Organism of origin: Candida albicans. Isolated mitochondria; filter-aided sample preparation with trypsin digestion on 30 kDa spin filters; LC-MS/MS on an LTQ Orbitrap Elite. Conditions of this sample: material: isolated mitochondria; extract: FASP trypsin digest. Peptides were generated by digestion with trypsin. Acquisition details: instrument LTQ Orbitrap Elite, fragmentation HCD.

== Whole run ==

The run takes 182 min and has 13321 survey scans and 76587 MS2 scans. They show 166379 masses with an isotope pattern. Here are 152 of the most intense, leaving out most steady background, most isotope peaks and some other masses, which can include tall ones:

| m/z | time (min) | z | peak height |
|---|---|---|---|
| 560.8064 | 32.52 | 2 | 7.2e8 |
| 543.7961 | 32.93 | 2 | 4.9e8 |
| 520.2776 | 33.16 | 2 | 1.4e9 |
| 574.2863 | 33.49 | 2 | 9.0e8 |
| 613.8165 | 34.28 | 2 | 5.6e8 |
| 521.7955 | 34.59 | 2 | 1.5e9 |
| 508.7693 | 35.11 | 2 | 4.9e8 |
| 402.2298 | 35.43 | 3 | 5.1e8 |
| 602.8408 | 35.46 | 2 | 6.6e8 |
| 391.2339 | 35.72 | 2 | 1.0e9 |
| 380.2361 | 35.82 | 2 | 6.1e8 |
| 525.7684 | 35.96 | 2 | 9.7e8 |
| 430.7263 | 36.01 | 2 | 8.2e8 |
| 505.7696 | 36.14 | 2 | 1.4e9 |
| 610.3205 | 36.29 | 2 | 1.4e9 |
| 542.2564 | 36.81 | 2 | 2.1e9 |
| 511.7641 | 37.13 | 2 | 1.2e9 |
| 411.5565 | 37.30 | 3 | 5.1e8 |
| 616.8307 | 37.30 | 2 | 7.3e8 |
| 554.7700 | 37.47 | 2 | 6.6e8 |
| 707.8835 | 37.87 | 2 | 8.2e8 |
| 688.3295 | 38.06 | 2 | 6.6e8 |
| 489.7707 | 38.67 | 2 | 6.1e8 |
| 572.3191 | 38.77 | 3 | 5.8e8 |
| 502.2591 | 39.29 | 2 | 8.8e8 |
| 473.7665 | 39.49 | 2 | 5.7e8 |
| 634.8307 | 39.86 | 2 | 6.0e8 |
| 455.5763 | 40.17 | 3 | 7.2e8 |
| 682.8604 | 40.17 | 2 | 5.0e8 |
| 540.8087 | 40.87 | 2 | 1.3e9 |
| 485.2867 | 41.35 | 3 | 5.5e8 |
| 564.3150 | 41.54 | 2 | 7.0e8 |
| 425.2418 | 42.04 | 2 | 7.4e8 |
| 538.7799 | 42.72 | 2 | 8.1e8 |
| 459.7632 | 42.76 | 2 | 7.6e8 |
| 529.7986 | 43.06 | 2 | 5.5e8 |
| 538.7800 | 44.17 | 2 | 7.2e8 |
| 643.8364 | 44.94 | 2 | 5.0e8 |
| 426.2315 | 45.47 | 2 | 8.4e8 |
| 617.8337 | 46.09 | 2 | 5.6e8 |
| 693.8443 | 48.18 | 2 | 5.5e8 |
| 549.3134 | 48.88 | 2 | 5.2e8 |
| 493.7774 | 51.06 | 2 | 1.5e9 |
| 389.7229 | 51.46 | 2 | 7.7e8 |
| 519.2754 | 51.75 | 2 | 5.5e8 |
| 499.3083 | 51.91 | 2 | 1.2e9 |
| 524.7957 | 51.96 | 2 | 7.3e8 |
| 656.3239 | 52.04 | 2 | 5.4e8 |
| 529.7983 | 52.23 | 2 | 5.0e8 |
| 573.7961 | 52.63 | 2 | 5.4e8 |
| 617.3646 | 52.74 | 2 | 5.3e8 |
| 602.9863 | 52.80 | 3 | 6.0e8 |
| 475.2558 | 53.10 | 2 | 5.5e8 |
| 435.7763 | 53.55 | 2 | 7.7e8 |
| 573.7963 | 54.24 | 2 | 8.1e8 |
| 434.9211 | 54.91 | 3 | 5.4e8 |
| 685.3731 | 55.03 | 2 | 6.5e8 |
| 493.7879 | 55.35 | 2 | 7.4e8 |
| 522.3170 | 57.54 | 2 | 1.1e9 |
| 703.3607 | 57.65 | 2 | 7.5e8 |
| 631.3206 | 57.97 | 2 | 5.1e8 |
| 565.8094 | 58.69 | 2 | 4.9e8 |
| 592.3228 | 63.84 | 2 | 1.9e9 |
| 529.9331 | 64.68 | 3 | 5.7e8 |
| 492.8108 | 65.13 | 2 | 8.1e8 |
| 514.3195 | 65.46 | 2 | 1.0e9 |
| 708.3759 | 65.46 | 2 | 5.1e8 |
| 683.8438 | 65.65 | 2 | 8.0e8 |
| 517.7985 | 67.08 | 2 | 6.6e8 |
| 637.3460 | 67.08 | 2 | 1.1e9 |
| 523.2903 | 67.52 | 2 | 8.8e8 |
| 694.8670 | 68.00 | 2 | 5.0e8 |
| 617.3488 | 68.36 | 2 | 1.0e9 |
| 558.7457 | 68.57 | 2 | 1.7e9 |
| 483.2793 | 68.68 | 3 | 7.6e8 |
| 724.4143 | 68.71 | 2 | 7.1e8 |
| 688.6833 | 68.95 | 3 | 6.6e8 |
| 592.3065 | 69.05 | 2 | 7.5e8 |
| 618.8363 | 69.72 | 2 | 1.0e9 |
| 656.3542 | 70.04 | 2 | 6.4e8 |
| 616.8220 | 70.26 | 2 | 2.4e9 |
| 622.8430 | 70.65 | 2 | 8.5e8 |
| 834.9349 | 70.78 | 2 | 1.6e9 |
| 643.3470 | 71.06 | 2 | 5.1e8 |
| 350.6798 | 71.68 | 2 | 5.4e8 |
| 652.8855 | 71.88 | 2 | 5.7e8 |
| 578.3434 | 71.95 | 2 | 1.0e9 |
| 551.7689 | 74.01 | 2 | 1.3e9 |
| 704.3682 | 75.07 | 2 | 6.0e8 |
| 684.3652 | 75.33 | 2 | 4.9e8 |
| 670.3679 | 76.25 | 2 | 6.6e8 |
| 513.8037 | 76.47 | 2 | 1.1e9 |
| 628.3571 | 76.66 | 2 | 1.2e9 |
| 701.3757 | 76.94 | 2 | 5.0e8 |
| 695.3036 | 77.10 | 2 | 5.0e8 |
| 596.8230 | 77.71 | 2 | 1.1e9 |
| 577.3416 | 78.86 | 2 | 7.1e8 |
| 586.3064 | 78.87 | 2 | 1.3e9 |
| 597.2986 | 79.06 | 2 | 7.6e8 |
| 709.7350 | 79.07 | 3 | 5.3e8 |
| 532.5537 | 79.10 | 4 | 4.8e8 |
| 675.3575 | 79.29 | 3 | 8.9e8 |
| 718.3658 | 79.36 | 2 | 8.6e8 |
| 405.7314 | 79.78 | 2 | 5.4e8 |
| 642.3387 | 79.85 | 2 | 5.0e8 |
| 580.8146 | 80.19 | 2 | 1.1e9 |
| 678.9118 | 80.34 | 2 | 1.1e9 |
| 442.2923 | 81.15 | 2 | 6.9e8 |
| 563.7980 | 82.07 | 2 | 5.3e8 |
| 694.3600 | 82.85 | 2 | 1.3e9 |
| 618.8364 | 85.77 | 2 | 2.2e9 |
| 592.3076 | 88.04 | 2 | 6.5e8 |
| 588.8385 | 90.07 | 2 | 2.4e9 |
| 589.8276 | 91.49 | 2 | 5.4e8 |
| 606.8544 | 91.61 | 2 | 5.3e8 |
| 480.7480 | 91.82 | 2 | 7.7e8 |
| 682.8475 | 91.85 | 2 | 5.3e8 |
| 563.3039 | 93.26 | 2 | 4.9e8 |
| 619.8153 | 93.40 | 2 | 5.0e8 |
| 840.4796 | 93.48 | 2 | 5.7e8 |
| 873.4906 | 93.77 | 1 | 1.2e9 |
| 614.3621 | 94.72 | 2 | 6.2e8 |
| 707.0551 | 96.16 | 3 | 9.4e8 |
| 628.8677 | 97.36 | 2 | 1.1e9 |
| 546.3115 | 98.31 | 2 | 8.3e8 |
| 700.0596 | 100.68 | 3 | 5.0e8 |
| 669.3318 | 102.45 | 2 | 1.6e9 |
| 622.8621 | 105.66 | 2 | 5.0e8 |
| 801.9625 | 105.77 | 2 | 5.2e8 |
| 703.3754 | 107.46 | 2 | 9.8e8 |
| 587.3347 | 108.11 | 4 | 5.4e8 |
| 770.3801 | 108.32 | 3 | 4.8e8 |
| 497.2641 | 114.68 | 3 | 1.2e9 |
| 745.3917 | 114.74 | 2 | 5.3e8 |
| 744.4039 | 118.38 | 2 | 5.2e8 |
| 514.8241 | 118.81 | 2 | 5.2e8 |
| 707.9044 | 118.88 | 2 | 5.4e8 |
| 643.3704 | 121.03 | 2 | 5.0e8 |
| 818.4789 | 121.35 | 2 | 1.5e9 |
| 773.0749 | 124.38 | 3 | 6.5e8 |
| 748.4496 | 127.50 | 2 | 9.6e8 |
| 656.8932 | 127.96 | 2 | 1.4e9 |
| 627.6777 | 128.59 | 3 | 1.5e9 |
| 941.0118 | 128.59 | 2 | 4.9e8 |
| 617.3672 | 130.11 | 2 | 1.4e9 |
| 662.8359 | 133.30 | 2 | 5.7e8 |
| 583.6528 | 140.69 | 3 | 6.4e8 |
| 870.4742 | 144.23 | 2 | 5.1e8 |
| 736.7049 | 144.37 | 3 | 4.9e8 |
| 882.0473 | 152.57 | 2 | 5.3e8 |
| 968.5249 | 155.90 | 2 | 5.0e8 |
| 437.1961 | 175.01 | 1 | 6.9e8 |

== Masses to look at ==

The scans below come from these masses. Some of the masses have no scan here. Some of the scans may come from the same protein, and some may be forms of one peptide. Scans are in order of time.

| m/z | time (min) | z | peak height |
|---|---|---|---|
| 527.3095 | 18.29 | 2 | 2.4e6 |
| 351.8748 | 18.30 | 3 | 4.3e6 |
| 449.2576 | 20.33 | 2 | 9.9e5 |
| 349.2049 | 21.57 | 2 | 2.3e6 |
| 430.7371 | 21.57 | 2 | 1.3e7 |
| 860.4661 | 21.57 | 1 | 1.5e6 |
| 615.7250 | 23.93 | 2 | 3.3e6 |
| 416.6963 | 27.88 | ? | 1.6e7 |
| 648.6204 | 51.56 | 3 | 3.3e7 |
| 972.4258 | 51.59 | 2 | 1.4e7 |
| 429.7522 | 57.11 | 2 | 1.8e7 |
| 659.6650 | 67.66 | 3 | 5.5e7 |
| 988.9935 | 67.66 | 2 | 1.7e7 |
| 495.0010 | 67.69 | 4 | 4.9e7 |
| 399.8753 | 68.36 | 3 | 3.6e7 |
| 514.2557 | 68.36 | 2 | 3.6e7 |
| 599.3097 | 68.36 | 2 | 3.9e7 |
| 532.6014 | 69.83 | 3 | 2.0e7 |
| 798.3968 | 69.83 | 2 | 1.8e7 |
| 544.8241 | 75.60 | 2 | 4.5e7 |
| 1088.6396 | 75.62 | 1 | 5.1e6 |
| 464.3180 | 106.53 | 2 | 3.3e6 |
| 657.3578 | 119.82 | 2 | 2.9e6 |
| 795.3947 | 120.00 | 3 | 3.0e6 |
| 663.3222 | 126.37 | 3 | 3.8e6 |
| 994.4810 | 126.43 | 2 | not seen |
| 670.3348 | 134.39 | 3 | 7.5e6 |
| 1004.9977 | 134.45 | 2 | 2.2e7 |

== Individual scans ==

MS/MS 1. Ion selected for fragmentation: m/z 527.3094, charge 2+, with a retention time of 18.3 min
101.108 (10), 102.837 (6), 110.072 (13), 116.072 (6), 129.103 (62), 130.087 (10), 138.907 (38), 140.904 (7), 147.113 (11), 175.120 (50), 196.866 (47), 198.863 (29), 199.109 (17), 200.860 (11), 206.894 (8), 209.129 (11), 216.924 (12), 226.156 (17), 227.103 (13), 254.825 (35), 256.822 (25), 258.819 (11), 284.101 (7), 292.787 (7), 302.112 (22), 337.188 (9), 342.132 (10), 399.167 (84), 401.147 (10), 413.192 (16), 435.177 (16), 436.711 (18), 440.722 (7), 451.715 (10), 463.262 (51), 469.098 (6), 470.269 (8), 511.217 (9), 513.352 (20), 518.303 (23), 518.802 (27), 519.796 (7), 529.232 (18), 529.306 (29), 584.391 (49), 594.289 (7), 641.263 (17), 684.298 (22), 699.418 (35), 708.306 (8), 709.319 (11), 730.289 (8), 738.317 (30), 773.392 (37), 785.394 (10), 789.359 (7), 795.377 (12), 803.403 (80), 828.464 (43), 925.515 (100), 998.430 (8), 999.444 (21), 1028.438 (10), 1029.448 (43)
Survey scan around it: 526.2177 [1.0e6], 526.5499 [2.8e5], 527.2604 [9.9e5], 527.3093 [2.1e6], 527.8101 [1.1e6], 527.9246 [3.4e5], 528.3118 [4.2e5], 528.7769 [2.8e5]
Call: KPEDAPIKR (99%)
Peaks accounted for: a(1) = 101.108 | y(1) = 175.120 | b(2)-NH3 = 209.129 | b(2) = 226.156 | b(4)-NH3++ = 227.103 | b(3)-H2O = 337.188 | internal-PED = 342.132 | y(8)++ = 463.262 | y(4) = 513.352 | p-H2O++ = 518.303 | p-NH3++ = 518.802 | y(5) = 584.391 | y(6) = 699.418 | y(7) = 828.464 | y(8) = 925.515

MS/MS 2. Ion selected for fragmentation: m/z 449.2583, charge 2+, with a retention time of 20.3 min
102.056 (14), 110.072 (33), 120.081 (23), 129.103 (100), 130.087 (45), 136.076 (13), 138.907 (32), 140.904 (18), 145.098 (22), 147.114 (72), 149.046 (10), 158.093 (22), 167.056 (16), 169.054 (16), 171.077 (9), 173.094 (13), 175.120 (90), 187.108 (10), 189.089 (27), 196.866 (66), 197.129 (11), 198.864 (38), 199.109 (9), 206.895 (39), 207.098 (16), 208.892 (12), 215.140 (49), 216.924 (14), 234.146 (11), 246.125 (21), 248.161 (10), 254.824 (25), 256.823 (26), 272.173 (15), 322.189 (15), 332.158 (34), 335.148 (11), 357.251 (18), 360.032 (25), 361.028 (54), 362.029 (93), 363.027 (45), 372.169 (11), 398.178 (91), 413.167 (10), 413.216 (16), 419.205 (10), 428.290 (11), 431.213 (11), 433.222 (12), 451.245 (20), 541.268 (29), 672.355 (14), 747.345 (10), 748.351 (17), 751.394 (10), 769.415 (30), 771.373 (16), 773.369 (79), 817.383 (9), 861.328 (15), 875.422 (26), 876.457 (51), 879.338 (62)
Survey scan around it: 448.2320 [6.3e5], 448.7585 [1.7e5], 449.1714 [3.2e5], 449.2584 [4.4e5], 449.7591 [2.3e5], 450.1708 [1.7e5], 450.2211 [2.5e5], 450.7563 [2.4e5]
Relative to scan 1, this peptide measures about 156.10 Da lighter. Shifted by that mass: scan 1's y(4) to 357.251 (y(3) here), y(5) to 428.290 (y(4) here), y(7) to 672.355 (y(6) here), y(8) to 769.415 (y(7) here).
Call: KPEDAPIK (90%)
Peaks accounted for: Imm-E = 102.056 | y(1)-H2O = 129.103 | y(1)-NH3 = 130.087 | y(1) = 147.114 | y(3) = 357.251 | y(4) = 428.290 | b(5) = 541.268 | y(6) = 672.355 | b(7) = 751.394 | y(7) = 769.415

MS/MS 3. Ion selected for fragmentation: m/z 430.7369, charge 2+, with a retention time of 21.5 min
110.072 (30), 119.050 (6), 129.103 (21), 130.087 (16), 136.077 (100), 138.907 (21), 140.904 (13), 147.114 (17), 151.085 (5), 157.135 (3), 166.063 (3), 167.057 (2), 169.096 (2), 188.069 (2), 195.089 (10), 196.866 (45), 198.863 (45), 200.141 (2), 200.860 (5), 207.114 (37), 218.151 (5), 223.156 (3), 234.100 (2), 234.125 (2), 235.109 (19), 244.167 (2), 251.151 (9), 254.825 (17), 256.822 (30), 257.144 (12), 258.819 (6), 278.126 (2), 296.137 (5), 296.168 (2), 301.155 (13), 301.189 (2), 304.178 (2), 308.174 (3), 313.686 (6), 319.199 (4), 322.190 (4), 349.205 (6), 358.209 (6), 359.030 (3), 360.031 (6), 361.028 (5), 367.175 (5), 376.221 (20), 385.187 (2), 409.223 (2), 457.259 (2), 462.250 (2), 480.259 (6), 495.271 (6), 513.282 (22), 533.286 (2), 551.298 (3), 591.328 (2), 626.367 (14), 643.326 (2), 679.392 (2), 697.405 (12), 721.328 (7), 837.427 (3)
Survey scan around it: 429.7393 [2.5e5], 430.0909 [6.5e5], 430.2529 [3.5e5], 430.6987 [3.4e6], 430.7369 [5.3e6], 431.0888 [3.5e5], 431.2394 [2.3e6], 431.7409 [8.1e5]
Call: YALHGTAK (99%)
Peaks accounted for: Imm-H = 110.072 | y(1)-H2O = 129.103 | y(1)-NH3 = 130.087 | Imm-Y = 136.077 | y(1) = 147.114 | internal-HG = 195.089 | y(2)-H2O = 200.141 | a(2) = 207.114 | y(2) = 218.151 | internal-LH-CO = 223.156 | b(4)-H2O++ = 234.125 | b(2) = 235.109 | internal-LH = 251.151 | y(5)++ = 257.144 | internal-HGT-H2O = 278.126 | internal-HGT = 296.137 | y(3)-H2O = 301.189 | internal-LHG = 308.174 | y(6)++ = 313.686 | y(3) = 319.199 | internal-ALH = 322.190 | y(7)++ = 349.205 | y(4)-H2O = 358.209 | internal-HGTA = 367.175 | y(4) = 376.221 | internal-LHGT = 409.223 | y(5)-H2O = 495.271 | y(5) = 513.282 | y(6) = 626.367 | b(6) = 643.326 | y(7)-H2O = 679.392 | y(7) = 697.405

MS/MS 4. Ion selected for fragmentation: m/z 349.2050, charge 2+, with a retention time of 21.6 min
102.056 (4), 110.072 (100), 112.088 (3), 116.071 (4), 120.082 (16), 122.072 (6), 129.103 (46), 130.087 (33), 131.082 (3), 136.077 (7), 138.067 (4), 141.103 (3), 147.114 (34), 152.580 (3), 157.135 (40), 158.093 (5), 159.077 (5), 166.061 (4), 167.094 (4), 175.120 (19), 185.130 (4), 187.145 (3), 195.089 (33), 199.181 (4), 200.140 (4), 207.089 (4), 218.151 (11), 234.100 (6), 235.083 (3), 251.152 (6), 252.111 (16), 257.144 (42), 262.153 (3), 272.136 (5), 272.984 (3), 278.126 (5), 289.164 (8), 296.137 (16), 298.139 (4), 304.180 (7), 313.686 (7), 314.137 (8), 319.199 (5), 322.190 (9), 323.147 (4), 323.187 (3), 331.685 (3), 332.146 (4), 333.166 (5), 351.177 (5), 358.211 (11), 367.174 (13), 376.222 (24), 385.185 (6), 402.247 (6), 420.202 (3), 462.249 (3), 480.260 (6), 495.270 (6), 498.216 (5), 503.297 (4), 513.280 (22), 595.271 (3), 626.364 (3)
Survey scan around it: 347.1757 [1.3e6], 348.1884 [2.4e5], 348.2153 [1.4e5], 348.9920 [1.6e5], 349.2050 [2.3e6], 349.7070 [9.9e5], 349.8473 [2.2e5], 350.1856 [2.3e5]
Relative to scan 3, the neutral mass is about 163.06 Da lighter. The two peak together, so the shorter may have broken off the longer in the ion source. Recurring here: scan 3's y(1), y(2), y(3), y(4), y(5), y(5)++, y(6) and y(6)++. Shifted by that mass: that scan's b(6) to 480.260 (b(5) here).
Call: ALHGTAK (99%)
Peaks accounted for: Imm-H = 110.072 | y(1)-H2O = 129.103 | y(1)-NH3 = 130.087 | internal-GT-CO = 131.082 | y(1) = 147.114 | a(2) = 157.135 | internal-GT = 159.077 | internal-HG-CO = 167.094 | b(2) = 185.130 | internal-HG = 195.089 | y(2)-H2O = 200.140 | y(2) = 218.151 | internal-LH = 251.152 | y(5)++ = 257.144 | internal-HGT-H2O = 278.126 | internal-HGT = 296.137 | b(3)-H2O = 304.180 | y(6)++ = 313.686 | y(3) = 319.199 | b(3) = 322.190 | y(4)-H2O = 358.211 | internal-HGTA = 367.174 | y(4) = 376.222 | b(5)-H2O = 462.249 | b(5) = 480.260 | y(5)-H2O = 495.270 | y(5) = 513.280 | y(6) = 626.364

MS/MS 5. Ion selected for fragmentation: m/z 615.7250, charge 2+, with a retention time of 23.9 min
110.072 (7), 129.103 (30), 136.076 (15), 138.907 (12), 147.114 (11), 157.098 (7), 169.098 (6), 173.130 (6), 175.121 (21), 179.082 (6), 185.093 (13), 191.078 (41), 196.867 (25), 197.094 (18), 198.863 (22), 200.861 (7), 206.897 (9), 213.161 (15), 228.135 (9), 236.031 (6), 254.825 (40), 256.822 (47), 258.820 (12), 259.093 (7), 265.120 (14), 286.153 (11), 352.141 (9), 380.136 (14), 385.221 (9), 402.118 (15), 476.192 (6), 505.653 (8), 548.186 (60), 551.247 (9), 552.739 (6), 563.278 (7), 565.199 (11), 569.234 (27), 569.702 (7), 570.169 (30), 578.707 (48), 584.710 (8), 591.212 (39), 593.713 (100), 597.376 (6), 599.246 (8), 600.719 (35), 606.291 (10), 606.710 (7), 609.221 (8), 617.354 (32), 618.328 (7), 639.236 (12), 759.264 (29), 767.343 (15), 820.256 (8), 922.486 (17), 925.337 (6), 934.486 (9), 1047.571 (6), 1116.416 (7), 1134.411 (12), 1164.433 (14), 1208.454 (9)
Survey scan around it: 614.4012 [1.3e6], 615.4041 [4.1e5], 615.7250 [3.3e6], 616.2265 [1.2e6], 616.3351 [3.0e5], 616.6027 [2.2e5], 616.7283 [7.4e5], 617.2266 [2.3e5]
Call: unknown

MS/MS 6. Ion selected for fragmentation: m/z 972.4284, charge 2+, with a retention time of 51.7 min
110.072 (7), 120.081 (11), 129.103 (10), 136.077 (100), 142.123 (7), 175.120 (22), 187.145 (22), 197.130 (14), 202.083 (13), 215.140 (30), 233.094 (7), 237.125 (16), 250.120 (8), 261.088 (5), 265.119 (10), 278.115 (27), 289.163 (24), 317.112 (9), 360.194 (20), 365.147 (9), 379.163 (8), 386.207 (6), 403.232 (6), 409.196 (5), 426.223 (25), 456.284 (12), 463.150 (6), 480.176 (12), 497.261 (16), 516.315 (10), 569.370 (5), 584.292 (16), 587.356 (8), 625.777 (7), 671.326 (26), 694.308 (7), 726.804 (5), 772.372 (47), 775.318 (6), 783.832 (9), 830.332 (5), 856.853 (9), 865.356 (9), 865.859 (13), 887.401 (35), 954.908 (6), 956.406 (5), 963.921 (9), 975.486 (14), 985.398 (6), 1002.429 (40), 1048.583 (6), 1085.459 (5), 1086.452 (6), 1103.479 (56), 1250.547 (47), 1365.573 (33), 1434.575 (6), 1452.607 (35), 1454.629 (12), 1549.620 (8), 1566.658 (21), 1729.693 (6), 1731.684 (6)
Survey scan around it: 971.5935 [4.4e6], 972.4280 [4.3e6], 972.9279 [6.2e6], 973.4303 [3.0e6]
Call: LTYNSDFTDDTSSAHNR (99%)
Peaks accounted for: Imm-H = 110.072 | Imm-F = 120.081 | Imm-Y = 136.077 | y(1) = 175.120 | a(2) = 187.145 | b(2)-H2O = 197.130 | internal-NS = 202.083 | b(2) = 215.140 | internal-TY-CO = 237.125 | internal-YN-CO = 250.120 | internal-TY = 265.119 | internal-YN = 278.115 | y(2) = 289.163 | internal-NSD = 317.112 | b(3)-H2O = 360.194 | internal-YNS = 365.147 | internal-TYN = 379.163 | y(3)-NH3 = 409.196 | y(3) = 426.223 | internal-YNSD = 480.176 | y(4) = 497.261 | y(5) = 584.292 | y(11)++ = 625.777 | y(6) = 671.326 | b(6) = 694.308 | y(13)++ = 726.804 | y(7) = 772.372 | y(14)-NH3++ = 775.318 | y(14)++ = 783.832 | y(15)-NH3++ = 856.853 | y(15)++ = 865.356 | y(15)++ isotope = 865.859 | y(8) = 887.401 | p-NH3++ = 963.921 | y(9)-NH3 = 985.398 | y(9) = 1002.429 | y(10)-H2O = 1085.459 | y(10)-NH3 = 1086.452 | y(10) = 1103.479 | y(11) = 1250.547 | y(12) = 1365.573 | y(13) = 1452.607 | y(14)-NH3 = 1549.620 | y(14) = 1566.658

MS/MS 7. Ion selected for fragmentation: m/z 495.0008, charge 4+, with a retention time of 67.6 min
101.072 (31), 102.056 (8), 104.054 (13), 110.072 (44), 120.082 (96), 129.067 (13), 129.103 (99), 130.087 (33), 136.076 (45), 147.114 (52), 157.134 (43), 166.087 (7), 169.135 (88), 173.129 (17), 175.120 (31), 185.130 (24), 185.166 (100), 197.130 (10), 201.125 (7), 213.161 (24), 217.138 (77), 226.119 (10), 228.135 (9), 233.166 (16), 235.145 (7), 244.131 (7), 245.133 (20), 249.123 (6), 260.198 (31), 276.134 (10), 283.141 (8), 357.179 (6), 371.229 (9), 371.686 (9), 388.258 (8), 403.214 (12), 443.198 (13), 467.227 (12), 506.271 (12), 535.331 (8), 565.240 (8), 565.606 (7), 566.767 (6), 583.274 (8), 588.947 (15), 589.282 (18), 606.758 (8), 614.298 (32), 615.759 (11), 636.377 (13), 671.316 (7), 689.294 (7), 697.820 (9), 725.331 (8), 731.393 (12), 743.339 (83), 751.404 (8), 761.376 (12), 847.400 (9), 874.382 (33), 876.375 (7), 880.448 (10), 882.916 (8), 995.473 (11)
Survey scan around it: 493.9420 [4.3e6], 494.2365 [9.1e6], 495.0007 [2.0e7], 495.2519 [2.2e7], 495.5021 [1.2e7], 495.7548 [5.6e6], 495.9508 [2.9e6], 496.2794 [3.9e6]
Call: VLAGDKFNHDEDTFQLK (99%)
Peaks accounted for: Imm-Q = 101.072 | Imm-E = 102.056 | Imm-H = 110.072 | Imm-F = 120.082 | y(1)-H2O = 129.103 | y(1)-NH3 = 130.087 | y(1) = 147.114 | a(2) = 185.166 | b(2) = 213.161 | y(2) = 260.198 | internal-LAGD = 357.179 | y(3)-NH3 = 371.229 | y(3) = 388.258 | y(4) = 535.331 | y(9)++ = 566.767 | y(15)+++ = 588.947 | y(15)+++ isotope = 589.282 | y(5) = 636.377 | b(12)++ = 671.316 | y(6) = 751.404 | y(12)++ = 761.376 | y(14)++ = 847.400 | y(7) = 880.448 | y(15)++ = 882.916 | y(8) = 995.473
Apparently also in the isolation window: LMEFYER (2+, m/z 494.24): y(1) = 175.120 | b(2) = 245.133 | y(3) = 467.227 | y(4) = 614.298 | y(5) = 743.339 | y(6) = 874.382

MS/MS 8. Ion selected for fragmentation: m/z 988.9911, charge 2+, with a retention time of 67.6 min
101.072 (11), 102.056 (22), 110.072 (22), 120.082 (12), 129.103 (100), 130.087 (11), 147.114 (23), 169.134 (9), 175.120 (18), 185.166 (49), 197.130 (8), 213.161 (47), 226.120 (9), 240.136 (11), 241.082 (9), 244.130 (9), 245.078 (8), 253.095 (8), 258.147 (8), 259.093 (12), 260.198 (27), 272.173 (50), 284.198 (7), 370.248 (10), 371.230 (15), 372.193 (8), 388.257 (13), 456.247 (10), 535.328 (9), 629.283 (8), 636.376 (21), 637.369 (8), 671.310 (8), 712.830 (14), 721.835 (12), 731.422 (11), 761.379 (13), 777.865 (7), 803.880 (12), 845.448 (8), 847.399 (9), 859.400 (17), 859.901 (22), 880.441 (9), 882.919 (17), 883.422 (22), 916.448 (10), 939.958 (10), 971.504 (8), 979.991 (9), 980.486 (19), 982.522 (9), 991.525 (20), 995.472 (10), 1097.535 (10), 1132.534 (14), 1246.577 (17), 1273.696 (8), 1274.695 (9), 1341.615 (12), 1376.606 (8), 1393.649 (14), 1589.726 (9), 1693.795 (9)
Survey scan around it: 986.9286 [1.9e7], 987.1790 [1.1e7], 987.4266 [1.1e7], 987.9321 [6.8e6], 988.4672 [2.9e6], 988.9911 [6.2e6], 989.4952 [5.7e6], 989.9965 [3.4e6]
Same neutral mass as scan 7, at another charge and at about the same time. Shared peaks include scan 7's y(3), y(4), y(5), y(7), y(8), y(12)++, y(14)++ and y(15)++.
Call: VLAGDKFNHDEDTFQLK (99%)
Peaks accounted for: Imm-Q = 101.072 | Imm-E = 102.056 | Imm-H = 110.072 | Imm-F = 120.082 | y(1)-H2O = 129.103 | y(1)-NH3 = 130.087 | y(1) = 147.114 | a(2) = 185.166 | b(2) = 213.161 | internal-DK = 244.130 | internal-DE = 245.078 | internal-HD = 253.095 | y(2) = 260.198 | b(3) = 284.198 | y(3)-H2O = 370.248 | y(3)-NH3 = 371.230 | internal-AGDK = 372.193 | y(3) = 388.257 | b(5) = 456.247 | y(4) = 535.328 | y(5) = 636.376 | b(12)++ = 671.310 | b(13)-H2O++ = 712.830 | b(13)++ = 721.835 | y(12)++ = 761.379 | b(8) = 845.448 | y(14)++ = 847.399 | b(15)++ = 859.400 | b(15)++ isotope = 859.901 | y(7) = 880.441 | y(15)++ = 882.919 | y(15)++ isotope = 883.422 | p-H2O++ = 979.991 | p-NH3++ = 980.486 | b(9) = 982.522 | y(8) = 995.472 | b(10) = 1097.535 | y(9) = 1132.534 | y(10) = 1246.577 | b(12) = 1341.615 | y(11) = 1393.649 | b(14) = 1589.726 | y(14) = 1693.795

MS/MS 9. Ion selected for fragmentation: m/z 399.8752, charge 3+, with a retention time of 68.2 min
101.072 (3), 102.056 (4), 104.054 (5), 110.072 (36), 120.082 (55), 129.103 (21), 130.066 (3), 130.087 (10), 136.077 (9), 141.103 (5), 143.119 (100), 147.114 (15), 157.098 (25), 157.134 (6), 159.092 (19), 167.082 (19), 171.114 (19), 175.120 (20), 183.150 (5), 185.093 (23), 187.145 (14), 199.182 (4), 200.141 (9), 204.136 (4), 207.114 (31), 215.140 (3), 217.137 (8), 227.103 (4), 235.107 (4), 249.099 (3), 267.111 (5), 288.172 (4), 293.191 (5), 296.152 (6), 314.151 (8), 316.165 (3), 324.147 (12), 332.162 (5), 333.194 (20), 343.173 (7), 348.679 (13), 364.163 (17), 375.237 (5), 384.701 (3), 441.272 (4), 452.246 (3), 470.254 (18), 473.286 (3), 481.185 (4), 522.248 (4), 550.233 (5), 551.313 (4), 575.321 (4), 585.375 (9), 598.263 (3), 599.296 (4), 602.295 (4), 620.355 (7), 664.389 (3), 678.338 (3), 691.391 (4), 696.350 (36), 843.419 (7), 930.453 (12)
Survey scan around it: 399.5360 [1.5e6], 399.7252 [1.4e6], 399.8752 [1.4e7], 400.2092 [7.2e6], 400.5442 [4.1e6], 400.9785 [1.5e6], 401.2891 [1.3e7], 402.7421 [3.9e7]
Call: AVPSFPEHWK (99%)
Peaks accounted for: Imm-E = 102.056 | Imm-H = 110.072 | Imm-F = 120.082 | y(1)-H2O = 129.103 | y(1)-NH3 = 130.087 | a(2) = 143.119 | y(1) = 147.114 | internal-PS-CO = 157.098 | Imm-W = 159.092 | internal-PS-H2O = 167.082 | b(2) = 171.114 | internal-PS = 185.093 | internal-SF-CO = 207.114 | internal-PE = 227.103 | internal-SF = 235.107 | internal-EH-H2O = 249.099 | internal-EH = 267.111 | internal-HW-CO = 296.152 | internal-PSF-H2O = 314.151 | y(2)-NH3 = 316.165 | internal-HW = 324.147 | internal-PSF = 332.162 | y(2) = 333.194 | y(8)+++ = 343.173 | y(5)++ = 348.679 | internal-PEH = 364.163 | y(3)-H2O = 452.246 | y(3) = 470.254 | y(4) = 599.296 | y(5)-H2O = 678.338 | y(5) = 696.350 | y(6) = 843.419 | y(7) = 930.453

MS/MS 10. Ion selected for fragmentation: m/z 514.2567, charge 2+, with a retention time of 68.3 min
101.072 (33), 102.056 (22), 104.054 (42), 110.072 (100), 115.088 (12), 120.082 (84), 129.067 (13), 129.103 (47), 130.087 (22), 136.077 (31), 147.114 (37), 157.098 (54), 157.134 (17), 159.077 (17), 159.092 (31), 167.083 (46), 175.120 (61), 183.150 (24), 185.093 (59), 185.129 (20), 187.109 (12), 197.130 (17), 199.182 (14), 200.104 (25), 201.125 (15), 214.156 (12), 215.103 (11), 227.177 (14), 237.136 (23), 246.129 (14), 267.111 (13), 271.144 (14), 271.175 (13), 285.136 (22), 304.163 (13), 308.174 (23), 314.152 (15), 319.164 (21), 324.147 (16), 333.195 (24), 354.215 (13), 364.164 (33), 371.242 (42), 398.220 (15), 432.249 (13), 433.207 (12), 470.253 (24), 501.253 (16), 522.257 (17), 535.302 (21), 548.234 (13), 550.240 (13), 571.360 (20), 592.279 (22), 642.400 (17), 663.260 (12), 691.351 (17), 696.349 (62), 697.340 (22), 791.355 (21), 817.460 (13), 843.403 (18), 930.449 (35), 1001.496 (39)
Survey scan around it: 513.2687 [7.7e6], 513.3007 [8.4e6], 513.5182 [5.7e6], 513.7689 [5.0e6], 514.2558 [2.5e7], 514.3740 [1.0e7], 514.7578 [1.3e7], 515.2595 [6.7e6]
Compared with scan 9, this peptide measures about 170.10 Da lighter. The two peak together, so the shorter may have broken off the longer in the ion source. Recurring here: that scan's y(1), y(2), y(3), y(5) and y(7).
Call: PSFPEHWK (99%)
Peaks accounted for: Imm-E = 102.056 | Imm-H = 110.072 | Imm-F = 120.082 | y(1)-H2O = 129.103 | y(1)-NH3 = 130.087 | y(1) = 147.114 | a(2) = 157.098 | Imm-W = 159.092 | b(2)-H2O = 167.083 | b(2) = 185.093 | b(3)-H2O = 314.152 | y(2) = 333.195 | internal-PEH = 364.164 | y(3) = 470.253 | internal-PEHW = 550.240 | y(5) = 696.349 | y(7) = 930.449

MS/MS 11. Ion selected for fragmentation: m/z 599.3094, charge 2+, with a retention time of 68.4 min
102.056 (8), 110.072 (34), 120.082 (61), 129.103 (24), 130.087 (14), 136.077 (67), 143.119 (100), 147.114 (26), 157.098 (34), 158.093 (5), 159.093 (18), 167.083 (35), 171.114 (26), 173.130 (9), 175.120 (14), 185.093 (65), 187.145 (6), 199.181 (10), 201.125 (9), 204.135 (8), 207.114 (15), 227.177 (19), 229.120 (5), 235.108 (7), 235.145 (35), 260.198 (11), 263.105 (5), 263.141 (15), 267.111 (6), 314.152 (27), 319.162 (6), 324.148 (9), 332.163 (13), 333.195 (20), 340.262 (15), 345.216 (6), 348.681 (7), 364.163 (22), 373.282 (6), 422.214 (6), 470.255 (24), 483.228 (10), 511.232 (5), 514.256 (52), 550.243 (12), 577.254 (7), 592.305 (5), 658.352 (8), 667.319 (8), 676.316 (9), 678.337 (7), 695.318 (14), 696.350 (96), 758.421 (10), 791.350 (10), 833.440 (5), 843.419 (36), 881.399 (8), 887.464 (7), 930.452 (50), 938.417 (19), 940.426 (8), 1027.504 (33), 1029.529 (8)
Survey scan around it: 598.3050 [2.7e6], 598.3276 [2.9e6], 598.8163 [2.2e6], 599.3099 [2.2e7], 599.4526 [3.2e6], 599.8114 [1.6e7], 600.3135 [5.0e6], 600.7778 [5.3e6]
The same neutral mass as scan 9, in a different charge state and at about the same time. Recurring here: scan 9's b(2), y(1), y(2), y(3), y(5), y(5)++, y(6) and y(7).
Call: AVPSFPEHWK (99%)
Peaks accounted for: Imm-E = 102.056 | Imm-H = 110.072 | Imm-F = 120.082 | y(1)-H2O = 129.103 | y(1)-NH3 = 130.087 | a(2) = 143.119 | y(1) = 147.114 | internal-PS-CO = 157.098 | Imm-W = 159.093 | internal-PS-H2O = 167.083 | b(2) = 171.114 | internal-PS = 185.093 | internal-SF-CO = 207.114 | internal-SF = 235.108 | internal-EH = 267.111 | internal-PSF-H2O = 314.152 | internal-HW = 324.148 | internal-PSF = 332.163 | y(2) = 333.195 | y(5)++ = 348.681 | internal-PEH = 364.163 | y(6)++ = 422.214 | y(3) = 470.255 | internal-FPEH = 511.232 | y(8)++ = 514.256 | internal-PEHW = 550.243 | y(5)-H2O = 678.337 | internal-PSFPEH = 695.318 | y(5) = 696.350 | y(6) = 843.419 | y(7) = 930.452 | y(8) = 1027.504

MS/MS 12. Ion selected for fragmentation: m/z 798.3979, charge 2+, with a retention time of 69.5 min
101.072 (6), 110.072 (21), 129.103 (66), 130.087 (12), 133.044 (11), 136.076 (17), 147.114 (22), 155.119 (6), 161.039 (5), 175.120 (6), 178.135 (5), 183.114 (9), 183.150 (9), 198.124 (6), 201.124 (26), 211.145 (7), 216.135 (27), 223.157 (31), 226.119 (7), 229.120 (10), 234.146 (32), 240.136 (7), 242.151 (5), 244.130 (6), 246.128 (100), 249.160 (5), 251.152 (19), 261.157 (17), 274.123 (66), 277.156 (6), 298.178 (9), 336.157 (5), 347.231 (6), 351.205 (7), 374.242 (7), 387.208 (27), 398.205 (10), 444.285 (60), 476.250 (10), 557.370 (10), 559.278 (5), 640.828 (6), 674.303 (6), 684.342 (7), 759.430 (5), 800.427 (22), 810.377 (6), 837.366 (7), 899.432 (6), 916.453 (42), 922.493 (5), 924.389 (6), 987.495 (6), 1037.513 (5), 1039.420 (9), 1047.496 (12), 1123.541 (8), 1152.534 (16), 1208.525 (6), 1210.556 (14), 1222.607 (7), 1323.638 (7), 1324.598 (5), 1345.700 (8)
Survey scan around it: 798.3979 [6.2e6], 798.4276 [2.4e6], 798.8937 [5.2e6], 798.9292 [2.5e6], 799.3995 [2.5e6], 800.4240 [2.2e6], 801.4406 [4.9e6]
Call: DLSKDDYSDIPLSK (99%)
Peaks accounted for: y(1)-H2O = 129.103 | y(1)-NH3 = 130.087 | Imm-Y = 136.076 | y(1) = 147.114 | a(2) = 201.124 | y(2)-H2O = 216.135 | b(2) = 229.120 | y(2) = 234.146 | internal-PLS = 298.178 | y(3) = 347.231 | y(4) = 444.285 | y(5) = 557.370 | b(5) = 559.278 | y(11)++ = 640.828 | b(6) = 674.303 | y(12)++ = 684.342 | y(7) = 759.430 | b(7) = 837.366 | y(8) = 922.493 | b(8) = 924.389 | y(9) = 1037.513 | b(9) = 1039.420 | y(10) = 1152.534
Apparently also in the isolation window: C(cam)IIYMPNTQSQNK (2+, m/z 798.88): y(2) = 261.157 | b(2) = 274.123 | b(3) = 387.208 | y(4) = 476.250 | y(8) = 916.453 | y(9) = 1047.496 | y(10) = 1210.556 | y(11) = 1323.638

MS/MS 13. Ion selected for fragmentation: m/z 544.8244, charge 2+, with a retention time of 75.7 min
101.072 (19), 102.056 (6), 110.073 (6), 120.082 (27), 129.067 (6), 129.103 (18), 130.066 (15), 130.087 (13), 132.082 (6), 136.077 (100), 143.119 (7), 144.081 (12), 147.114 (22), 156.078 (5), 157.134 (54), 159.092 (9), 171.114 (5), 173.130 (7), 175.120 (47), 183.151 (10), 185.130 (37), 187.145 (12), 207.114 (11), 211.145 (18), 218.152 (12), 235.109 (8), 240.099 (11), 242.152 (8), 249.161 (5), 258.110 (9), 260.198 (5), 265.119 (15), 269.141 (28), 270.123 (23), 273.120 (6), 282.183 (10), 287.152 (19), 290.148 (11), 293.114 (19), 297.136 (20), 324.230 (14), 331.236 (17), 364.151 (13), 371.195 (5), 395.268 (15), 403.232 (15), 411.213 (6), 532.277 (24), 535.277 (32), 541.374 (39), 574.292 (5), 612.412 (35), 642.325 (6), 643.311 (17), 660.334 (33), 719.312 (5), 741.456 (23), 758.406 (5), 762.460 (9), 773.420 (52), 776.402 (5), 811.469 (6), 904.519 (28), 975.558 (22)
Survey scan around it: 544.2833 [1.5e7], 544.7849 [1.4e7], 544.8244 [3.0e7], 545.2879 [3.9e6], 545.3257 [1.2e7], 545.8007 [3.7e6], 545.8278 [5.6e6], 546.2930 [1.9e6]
Call: IAYEAPLLAK (99%)
Peaks accounted for: Imm-E = 102.056 | y(1)-H2O = 129.103 | y(1)-NH3 = 130.087 | Imm-Y = 136.077 | y(1) = 147.114 | a(2) = 157.134 | b(2) = 185.130 | y(2) = 218.152 | internal-APL = 282.183 | internal-PLL = 324.230 | y(3) = 331.236 | internal-AYE = 364.151 | internal-APLL = 395.268 | y(5) = 541.374 | y(6) = 612.412 | y(7) = 741.456 | b(7) = 758.406 | y(8) = 904.519 | y(9) = 975.558
Apparently also in the isolation window: QWLQEIDR (2+, m/z 544.28): y(1) = 175.120 | y(2) = 290.148 | y(3) = 403.232 | y(4) = 532.277 | y(5) = 660.334 | y(6) = 773.420

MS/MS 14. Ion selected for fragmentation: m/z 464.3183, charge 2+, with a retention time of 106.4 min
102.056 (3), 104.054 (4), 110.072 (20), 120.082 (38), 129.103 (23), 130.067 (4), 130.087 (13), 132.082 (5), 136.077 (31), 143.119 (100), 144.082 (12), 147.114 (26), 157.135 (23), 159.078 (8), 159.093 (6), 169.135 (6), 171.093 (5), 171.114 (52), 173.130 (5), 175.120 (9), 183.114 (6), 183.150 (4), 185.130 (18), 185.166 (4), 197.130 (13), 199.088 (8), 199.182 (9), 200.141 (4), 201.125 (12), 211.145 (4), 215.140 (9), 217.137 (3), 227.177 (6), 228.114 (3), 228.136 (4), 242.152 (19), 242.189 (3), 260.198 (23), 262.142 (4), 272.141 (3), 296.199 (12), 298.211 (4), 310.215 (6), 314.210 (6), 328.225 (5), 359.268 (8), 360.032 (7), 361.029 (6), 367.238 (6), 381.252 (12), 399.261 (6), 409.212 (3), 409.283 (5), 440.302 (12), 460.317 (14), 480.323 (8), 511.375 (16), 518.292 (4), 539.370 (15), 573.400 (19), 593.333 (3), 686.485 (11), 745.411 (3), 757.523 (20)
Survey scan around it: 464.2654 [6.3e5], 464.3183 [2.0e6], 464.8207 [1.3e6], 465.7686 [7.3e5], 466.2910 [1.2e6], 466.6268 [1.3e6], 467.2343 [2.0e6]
Call: GLAIITVLK (99%)
Peaks accounted for: y(1)-H2O = 129.103 | y(1)-NH3 = 130.087 | a(2) = 143.119 | y(1) = 147.114 | internal-LA-CO = 157.135 | b(2) = 171.114 | internal-TV-CO = 173.130 | internal-TV-H2O = 183.114 | internal-LA = 185.130 | internal-IT-H2O = 197.130 | internal-II-CO = 199.182 | internal-TV = 201.125 | internal-IT = 215.140 | internal-II = 227.177 | b(3) = 242.152 | y(2)-H2O = 242.189 | y(2) = 260.198 | internal-ITV-H2O = 296.199 | internal-IIT-H2O = 310.215 | internal-ITV = 314.210 | internal-IIT = 328.225 | y(3) = 359.268 | internal-AIIT = 399.261 | y(4) = 460.317 | y(5) = 573.400 | y(6) = 686.485 | y(7) = 757.523

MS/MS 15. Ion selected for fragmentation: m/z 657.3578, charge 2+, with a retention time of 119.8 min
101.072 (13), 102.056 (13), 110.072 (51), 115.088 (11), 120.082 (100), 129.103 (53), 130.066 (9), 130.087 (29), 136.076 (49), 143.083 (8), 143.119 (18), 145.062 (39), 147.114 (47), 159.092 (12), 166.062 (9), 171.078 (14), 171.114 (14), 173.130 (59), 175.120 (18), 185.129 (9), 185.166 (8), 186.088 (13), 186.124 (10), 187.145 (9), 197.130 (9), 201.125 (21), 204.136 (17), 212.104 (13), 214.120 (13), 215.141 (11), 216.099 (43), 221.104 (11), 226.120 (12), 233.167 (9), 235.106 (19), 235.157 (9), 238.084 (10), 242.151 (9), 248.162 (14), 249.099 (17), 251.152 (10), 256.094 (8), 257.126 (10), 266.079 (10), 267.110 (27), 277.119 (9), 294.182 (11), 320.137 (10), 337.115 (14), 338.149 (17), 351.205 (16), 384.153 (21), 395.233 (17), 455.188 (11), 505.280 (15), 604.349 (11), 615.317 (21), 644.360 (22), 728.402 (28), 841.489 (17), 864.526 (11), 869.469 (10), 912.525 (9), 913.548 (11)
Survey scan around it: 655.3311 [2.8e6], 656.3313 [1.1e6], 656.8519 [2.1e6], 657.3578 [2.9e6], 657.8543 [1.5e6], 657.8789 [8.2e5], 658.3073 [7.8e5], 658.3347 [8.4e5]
Call: SGAANAILGYFTK picked at isotope +1 (90%)
Peaks accounted for: Imm-F = 120.082 | y(1)-H2O = 129.103 | y(1)-NH3 = 130.087 | Imm-Y = 136.076 | b(2) = 145.062 | y(1) = 147.114 | b(3) = 216.099 | y(2) = 248.162 | internal-AAN = 257.126 | b(5)-NH3 = 384.153 | y(3) = 395.233 | b(6)-NH3 = 455.188 | y(5) = 615.317 | y(6) = 728.402 | y(7) = 841.489 | y(8) = 912.525

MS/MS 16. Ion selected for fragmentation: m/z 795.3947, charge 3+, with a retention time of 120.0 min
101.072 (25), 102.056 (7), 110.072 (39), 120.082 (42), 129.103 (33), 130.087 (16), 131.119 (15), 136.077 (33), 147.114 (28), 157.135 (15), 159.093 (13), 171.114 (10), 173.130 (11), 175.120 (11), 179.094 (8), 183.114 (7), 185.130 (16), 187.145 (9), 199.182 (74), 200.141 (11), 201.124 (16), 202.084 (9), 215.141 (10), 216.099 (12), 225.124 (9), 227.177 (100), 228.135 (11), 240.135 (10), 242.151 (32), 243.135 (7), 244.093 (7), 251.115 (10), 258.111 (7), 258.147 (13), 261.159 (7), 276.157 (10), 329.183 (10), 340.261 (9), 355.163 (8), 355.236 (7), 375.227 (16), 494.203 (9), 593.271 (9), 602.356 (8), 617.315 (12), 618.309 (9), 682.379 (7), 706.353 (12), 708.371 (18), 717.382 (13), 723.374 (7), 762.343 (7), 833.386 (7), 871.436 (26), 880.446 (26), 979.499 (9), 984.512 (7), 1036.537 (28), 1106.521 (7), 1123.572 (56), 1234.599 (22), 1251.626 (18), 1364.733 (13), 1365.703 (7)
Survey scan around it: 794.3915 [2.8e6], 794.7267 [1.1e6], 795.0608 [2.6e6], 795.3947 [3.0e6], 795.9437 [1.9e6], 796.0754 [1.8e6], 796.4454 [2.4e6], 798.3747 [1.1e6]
Call: SERYPEAAQNVNWLVDTFNK picked at isotope +3 (60%); or LSQFYLQDQSNHSFSQDIVK (10%); or SERYPEAAQN(deam)VNWLVDTFNK picked at isotope +2 (5%); or something unlisted (25%)
Peaks accounted for, taking the likeliest candidate: Imm-Q = 101.072 | Imm-E = 102.056 | Imm-F = 120.082 | y(1)-H2O = 129.103 | y(1)-NH3 = 130.087 | Imm-Y = 136.077 | y(1) = 147.114 | Imm-W = 159.093 | y(2) = 261.159 | y(6)-NH3 = 706.353 | y(6) = 723.374 | b(6) = 762.343 | b(7) = 833.386

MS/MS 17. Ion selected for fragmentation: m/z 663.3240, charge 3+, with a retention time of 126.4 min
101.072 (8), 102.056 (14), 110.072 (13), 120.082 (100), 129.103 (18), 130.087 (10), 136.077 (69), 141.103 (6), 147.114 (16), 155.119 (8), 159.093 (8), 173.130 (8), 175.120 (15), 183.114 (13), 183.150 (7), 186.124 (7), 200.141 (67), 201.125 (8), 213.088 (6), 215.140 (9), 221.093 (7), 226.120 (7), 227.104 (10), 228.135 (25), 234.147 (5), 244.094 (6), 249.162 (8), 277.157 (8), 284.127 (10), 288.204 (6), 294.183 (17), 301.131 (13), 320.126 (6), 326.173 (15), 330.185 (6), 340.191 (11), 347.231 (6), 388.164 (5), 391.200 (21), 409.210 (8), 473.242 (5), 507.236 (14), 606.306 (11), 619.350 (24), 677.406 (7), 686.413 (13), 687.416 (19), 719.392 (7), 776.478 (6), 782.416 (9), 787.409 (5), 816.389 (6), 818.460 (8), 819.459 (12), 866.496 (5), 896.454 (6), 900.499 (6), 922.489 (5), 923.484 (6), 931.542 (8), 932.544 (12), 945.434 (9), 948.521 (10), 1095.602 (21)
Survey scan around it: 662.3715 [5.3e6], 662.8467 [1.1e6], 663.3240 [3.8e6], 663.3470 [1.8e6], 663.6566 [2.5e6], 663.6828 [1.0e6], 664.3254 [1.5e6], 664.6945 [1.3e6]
Call: YHSLSLDEFNYPLDFK (99%)
Peaks accounted for: Imm-E = 102.056 | Imm-H = 110.072 | Imm-F = 120.082 | y(1)-H2O = 129.103 | y(1)-NH3 = 130.087 | Imm-Y = 136.077 | y(1) = 147.114 | y(2)-NH3 = 277.157 | y(2) = 294.183 | b(2) = 301.131 | internal-PLD = 326.173 | b(3) = 388.164 | y(3)-H2O = 391.200 | y(3) = 409.210 | internal-PLDF = 473.242 | y(5) = 619.350 | y(6) = 782.416 | b(7) = 816.389 | y(7) = 896.454 | b(8) = 945.434

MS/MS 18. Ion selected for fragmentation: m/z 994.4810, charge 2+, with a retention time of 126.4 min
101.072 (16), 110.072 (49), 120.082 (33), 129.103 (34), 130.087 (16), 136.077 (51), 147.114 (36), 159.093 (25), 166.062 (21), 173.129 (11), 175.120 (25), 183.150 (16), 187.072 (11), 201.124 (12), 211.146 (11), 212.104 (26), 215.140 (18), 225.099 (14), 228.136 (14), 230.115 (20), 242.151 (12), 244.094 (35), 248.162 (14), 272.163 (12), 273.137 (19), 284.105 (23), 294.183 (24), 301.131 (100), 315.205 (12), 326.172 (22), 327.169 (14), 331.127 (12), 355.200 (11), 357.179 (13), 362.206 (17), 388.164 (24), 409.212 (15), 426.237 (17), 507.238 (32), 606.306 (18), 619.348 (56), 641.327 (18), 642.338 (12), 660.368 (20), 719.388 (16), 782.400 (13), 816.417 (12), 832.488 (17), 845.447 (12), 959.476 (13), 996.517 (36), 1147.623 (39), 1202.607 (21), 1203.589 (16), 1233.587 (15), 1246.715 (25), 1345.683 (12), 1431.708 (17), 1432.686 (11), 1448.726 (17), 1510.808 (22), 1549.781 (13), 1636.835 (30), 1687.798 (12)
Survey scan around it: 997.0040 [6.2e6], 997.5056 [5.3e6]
The same neutral mass as scan 17, at another charge and at about the same time. The peaks in common include that scan's b(2), b(3), y(1), y(2), y(3) and y(5).
Call: YHSLSLDEFNYPLDFK (90%)
Peaks accounted for: Imm-H = 110.072 | Imm-F = 120.082 | y(1)-H2O = 129.103 | y(1)-NH3 = 130.087 | Imm-Y = 136.077 | y(1) = 147.114 | a(2) = 273.137 | y(2) = 294.183 | b(2) = 301.131 | internal-PLD = 326.172 | b(3) = 388.164 | y(3) = 409.212 | y(5) = 619.348

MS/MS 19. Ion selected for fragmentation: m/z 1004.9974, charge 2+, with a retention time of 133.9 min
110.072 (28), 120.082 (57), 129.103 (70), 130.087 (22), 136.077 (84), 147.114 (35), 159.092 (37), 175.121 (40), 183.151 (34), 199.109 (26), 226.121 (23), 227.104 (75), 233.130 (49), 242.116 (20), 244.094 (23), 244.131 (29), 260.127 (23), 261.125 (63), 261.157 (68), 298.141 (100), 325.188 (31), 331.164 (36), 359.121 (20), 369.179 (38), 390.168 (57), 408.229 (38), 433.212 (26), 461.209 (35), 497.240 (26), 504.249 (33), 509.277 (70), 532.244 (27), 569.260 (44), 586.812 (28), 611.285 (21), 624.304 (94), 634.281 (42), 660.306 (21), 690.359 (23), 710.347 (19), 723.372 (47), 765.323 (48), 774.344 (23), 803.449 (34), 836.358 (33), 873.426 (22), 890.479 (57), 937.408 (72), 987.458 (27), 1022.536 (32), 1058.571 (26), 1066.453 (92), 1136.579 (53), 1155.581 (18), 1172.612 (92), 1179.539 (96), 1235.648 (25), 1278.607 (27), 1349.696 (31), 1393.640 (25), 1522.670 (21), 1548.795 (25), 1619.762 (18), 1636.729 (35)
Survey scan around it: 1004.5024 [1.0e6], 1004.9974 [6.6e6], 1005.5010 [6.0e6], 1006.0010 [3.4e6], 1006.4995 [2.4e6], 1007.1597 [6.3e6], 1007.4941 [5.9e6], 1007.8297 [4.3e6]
Call: YPEAAQNVNWLVDTFNK (99%)
Peaks accounted for: Imm-F = 120.082 | y(1)-H2O = 129.103 | y(1)-NH3 = 130.087 | Imm-Y = 136.077 | y(1) = 147.114 | Imm-W = 159.092 | internal-PE-CO = 199.109 | internal-PE = 227.104 | a(2) = 233.130 | y(2)-NH3 = 244.131 | b(2) = 261.125 | y(2) = 261.157 | internal-PEA = 298.141 | internal-PEAA = 369.179 | b(3) = 390.168 | y(3) = 408.229 | a(4) = 433.212 | b(4) = 461.209 | internal-PEAAQ = 497.240 | a(5) = 504.249 | y(4) = 509.277 | b(5) = 532.244 | internal-PEAAQN = 611.285 | y(5) = 624.304 | b(6) = 660.306 | y(6) = 723.372 | b(7) = 774.344 | b(8) = 873.426 | b(9) = 987.458 | y(8) = 1022.536 | y(9) = 1136.579 | y(10) = 1235.648 | y(11) = 1349.696 | y(13) = 1548.795

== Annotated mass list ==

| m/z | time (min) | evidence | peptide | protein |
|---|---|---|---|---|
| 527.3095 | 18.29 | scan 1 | KPEDAPIKR | Small ribosomal subunit protein mS35 (Q5AI30) |
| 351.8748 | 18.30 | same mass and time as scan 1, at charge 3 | KPEDAPIKR | Small ribosomal subunit protein mS35 (Q5AI30) |
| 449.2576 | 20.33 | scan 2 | KPEDAPIK | Small ribosomal subunit protein mS35 (Q5AI30) |
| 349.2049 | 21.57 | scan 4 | ALHGTAK | RPL29 |
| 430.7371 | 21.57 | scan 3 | YALHGTAK | RPL29 |
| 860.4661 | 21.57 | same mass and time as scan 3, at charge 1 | YALHGTAK | RPL29 |
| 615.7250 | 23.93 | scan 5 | not assigned | - |
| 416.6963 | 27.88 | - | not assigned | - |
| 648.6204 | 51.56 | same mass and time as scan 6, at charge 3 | LTYNSDFTDDTSSAHNR | Small ribosomal subunit protein mS35 (Q5AI30) |
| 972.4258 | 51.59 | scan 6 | LTYNSDFTDDTSSAHNR | Small ribosomal subunit protein mS35 (Q5AI30) |
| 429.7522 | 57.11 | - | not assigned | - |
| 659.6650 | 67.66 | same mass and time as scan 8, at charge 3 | VLAGDKFNHDEDTFQLK | Small ribosomal subunit protein mS35 (Q5AI30) |
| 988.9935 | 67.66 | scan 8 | VLAGDKFNHDEDTFQLK | Small ribosomal subunit protein mS35 (Q5AI30) |
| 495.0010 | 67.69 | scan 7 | VLAGDKFNHDEDTFQLK | Small ribosomal subunit protein mS35 (Q5AI30) |
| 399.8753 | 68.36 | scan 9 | AVPSFPEHWK | Small ribosomal subunit protein mS35 (Q5AI30) |
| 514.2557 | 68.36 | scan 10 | PSFPEHWK | Small ribosomal subunit protein mS35 (Q5AI30) |
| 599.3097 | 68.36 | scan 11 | AVPSFPEHWK | Small ribosomal subunit protein mS35 (Q5AI30) |
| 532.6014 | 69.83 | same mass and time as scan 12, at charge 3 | DLSKDDYSDIPLSK | Small ribosomal subunit protein mS35 (Q5AI30) |
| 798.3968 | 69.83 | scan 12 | DLSKDDYSDIPLSK | Small ribosomal subunit protein mS35 (Q5AI30) |
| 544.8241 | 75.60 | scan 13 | IAYEAPLLAK | Small ribosomal subunit protein mS35 (Q5AI30) |
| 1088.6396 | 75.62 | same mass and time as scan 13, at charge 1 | IAYEAPLLAK | Small ribosomal subunit protein mS35 (Q5AI30) |
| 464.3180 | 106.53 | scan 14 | GLAIITVLK | SH3 domain-containing protein (A0A1D8PH89) |
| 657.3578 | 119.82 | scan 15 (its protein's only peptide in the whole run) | SGAANAILGYFTK picked at isotope +1 | MET10 (rests on one peptide) |
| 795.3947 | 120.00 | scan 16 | SERYPEAAQNVNWLVDTFNK picked at isotope +3 (uncertain) | Small ribosomal subunit protein mS35 (Q5AI30), if the peptide is right |
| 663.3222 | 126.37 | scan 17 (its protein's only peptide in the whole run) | YHSLSLDEFNYPLDFK | MET10 (rests on one peptide) |
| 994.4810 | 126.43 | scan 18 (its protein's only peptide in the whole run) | YHSLSLDEFNYPLDFK | MET10 (rests on one peptide) |
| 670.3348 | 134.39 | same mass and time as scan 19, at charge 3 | YPEAAQNVNWLVDTFNK | Small ribosomal subunit protein mS35 (Q5AI30) |
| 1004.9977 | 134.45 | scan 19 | YPEAAQNVNWLVDTFNK | Small ribosomal subunit protein mS35 (Q5AI30) |

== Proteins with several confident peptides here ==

- Scans 1, 2, 6, 7, 8, 9, 10, 11, 12, 13 and 19: 9 peptides of Small ribosomal subunit protein mS35 (CAALFM_C103280WA, Q5AI30). These scans cover residues 136-145, 162-178, 201-217, 221-237, 244-257 and 267-285 of its 310 residues. Scan 16 may belong here too.
- Scans 3 and 4: 2 peptides of Large ribosomal subunit protein eL29 (RPL29, A0A1D8PF57). These scans cover residues 45-52 of its 63 residues.
- Scans 15, 17 and 18: 2 peptides of assimilatory sulfite reductase (NADPH) (MET10, A0A1D8PIF6). These scans cover residues 105-117 and 355-370 of its 1094 residues.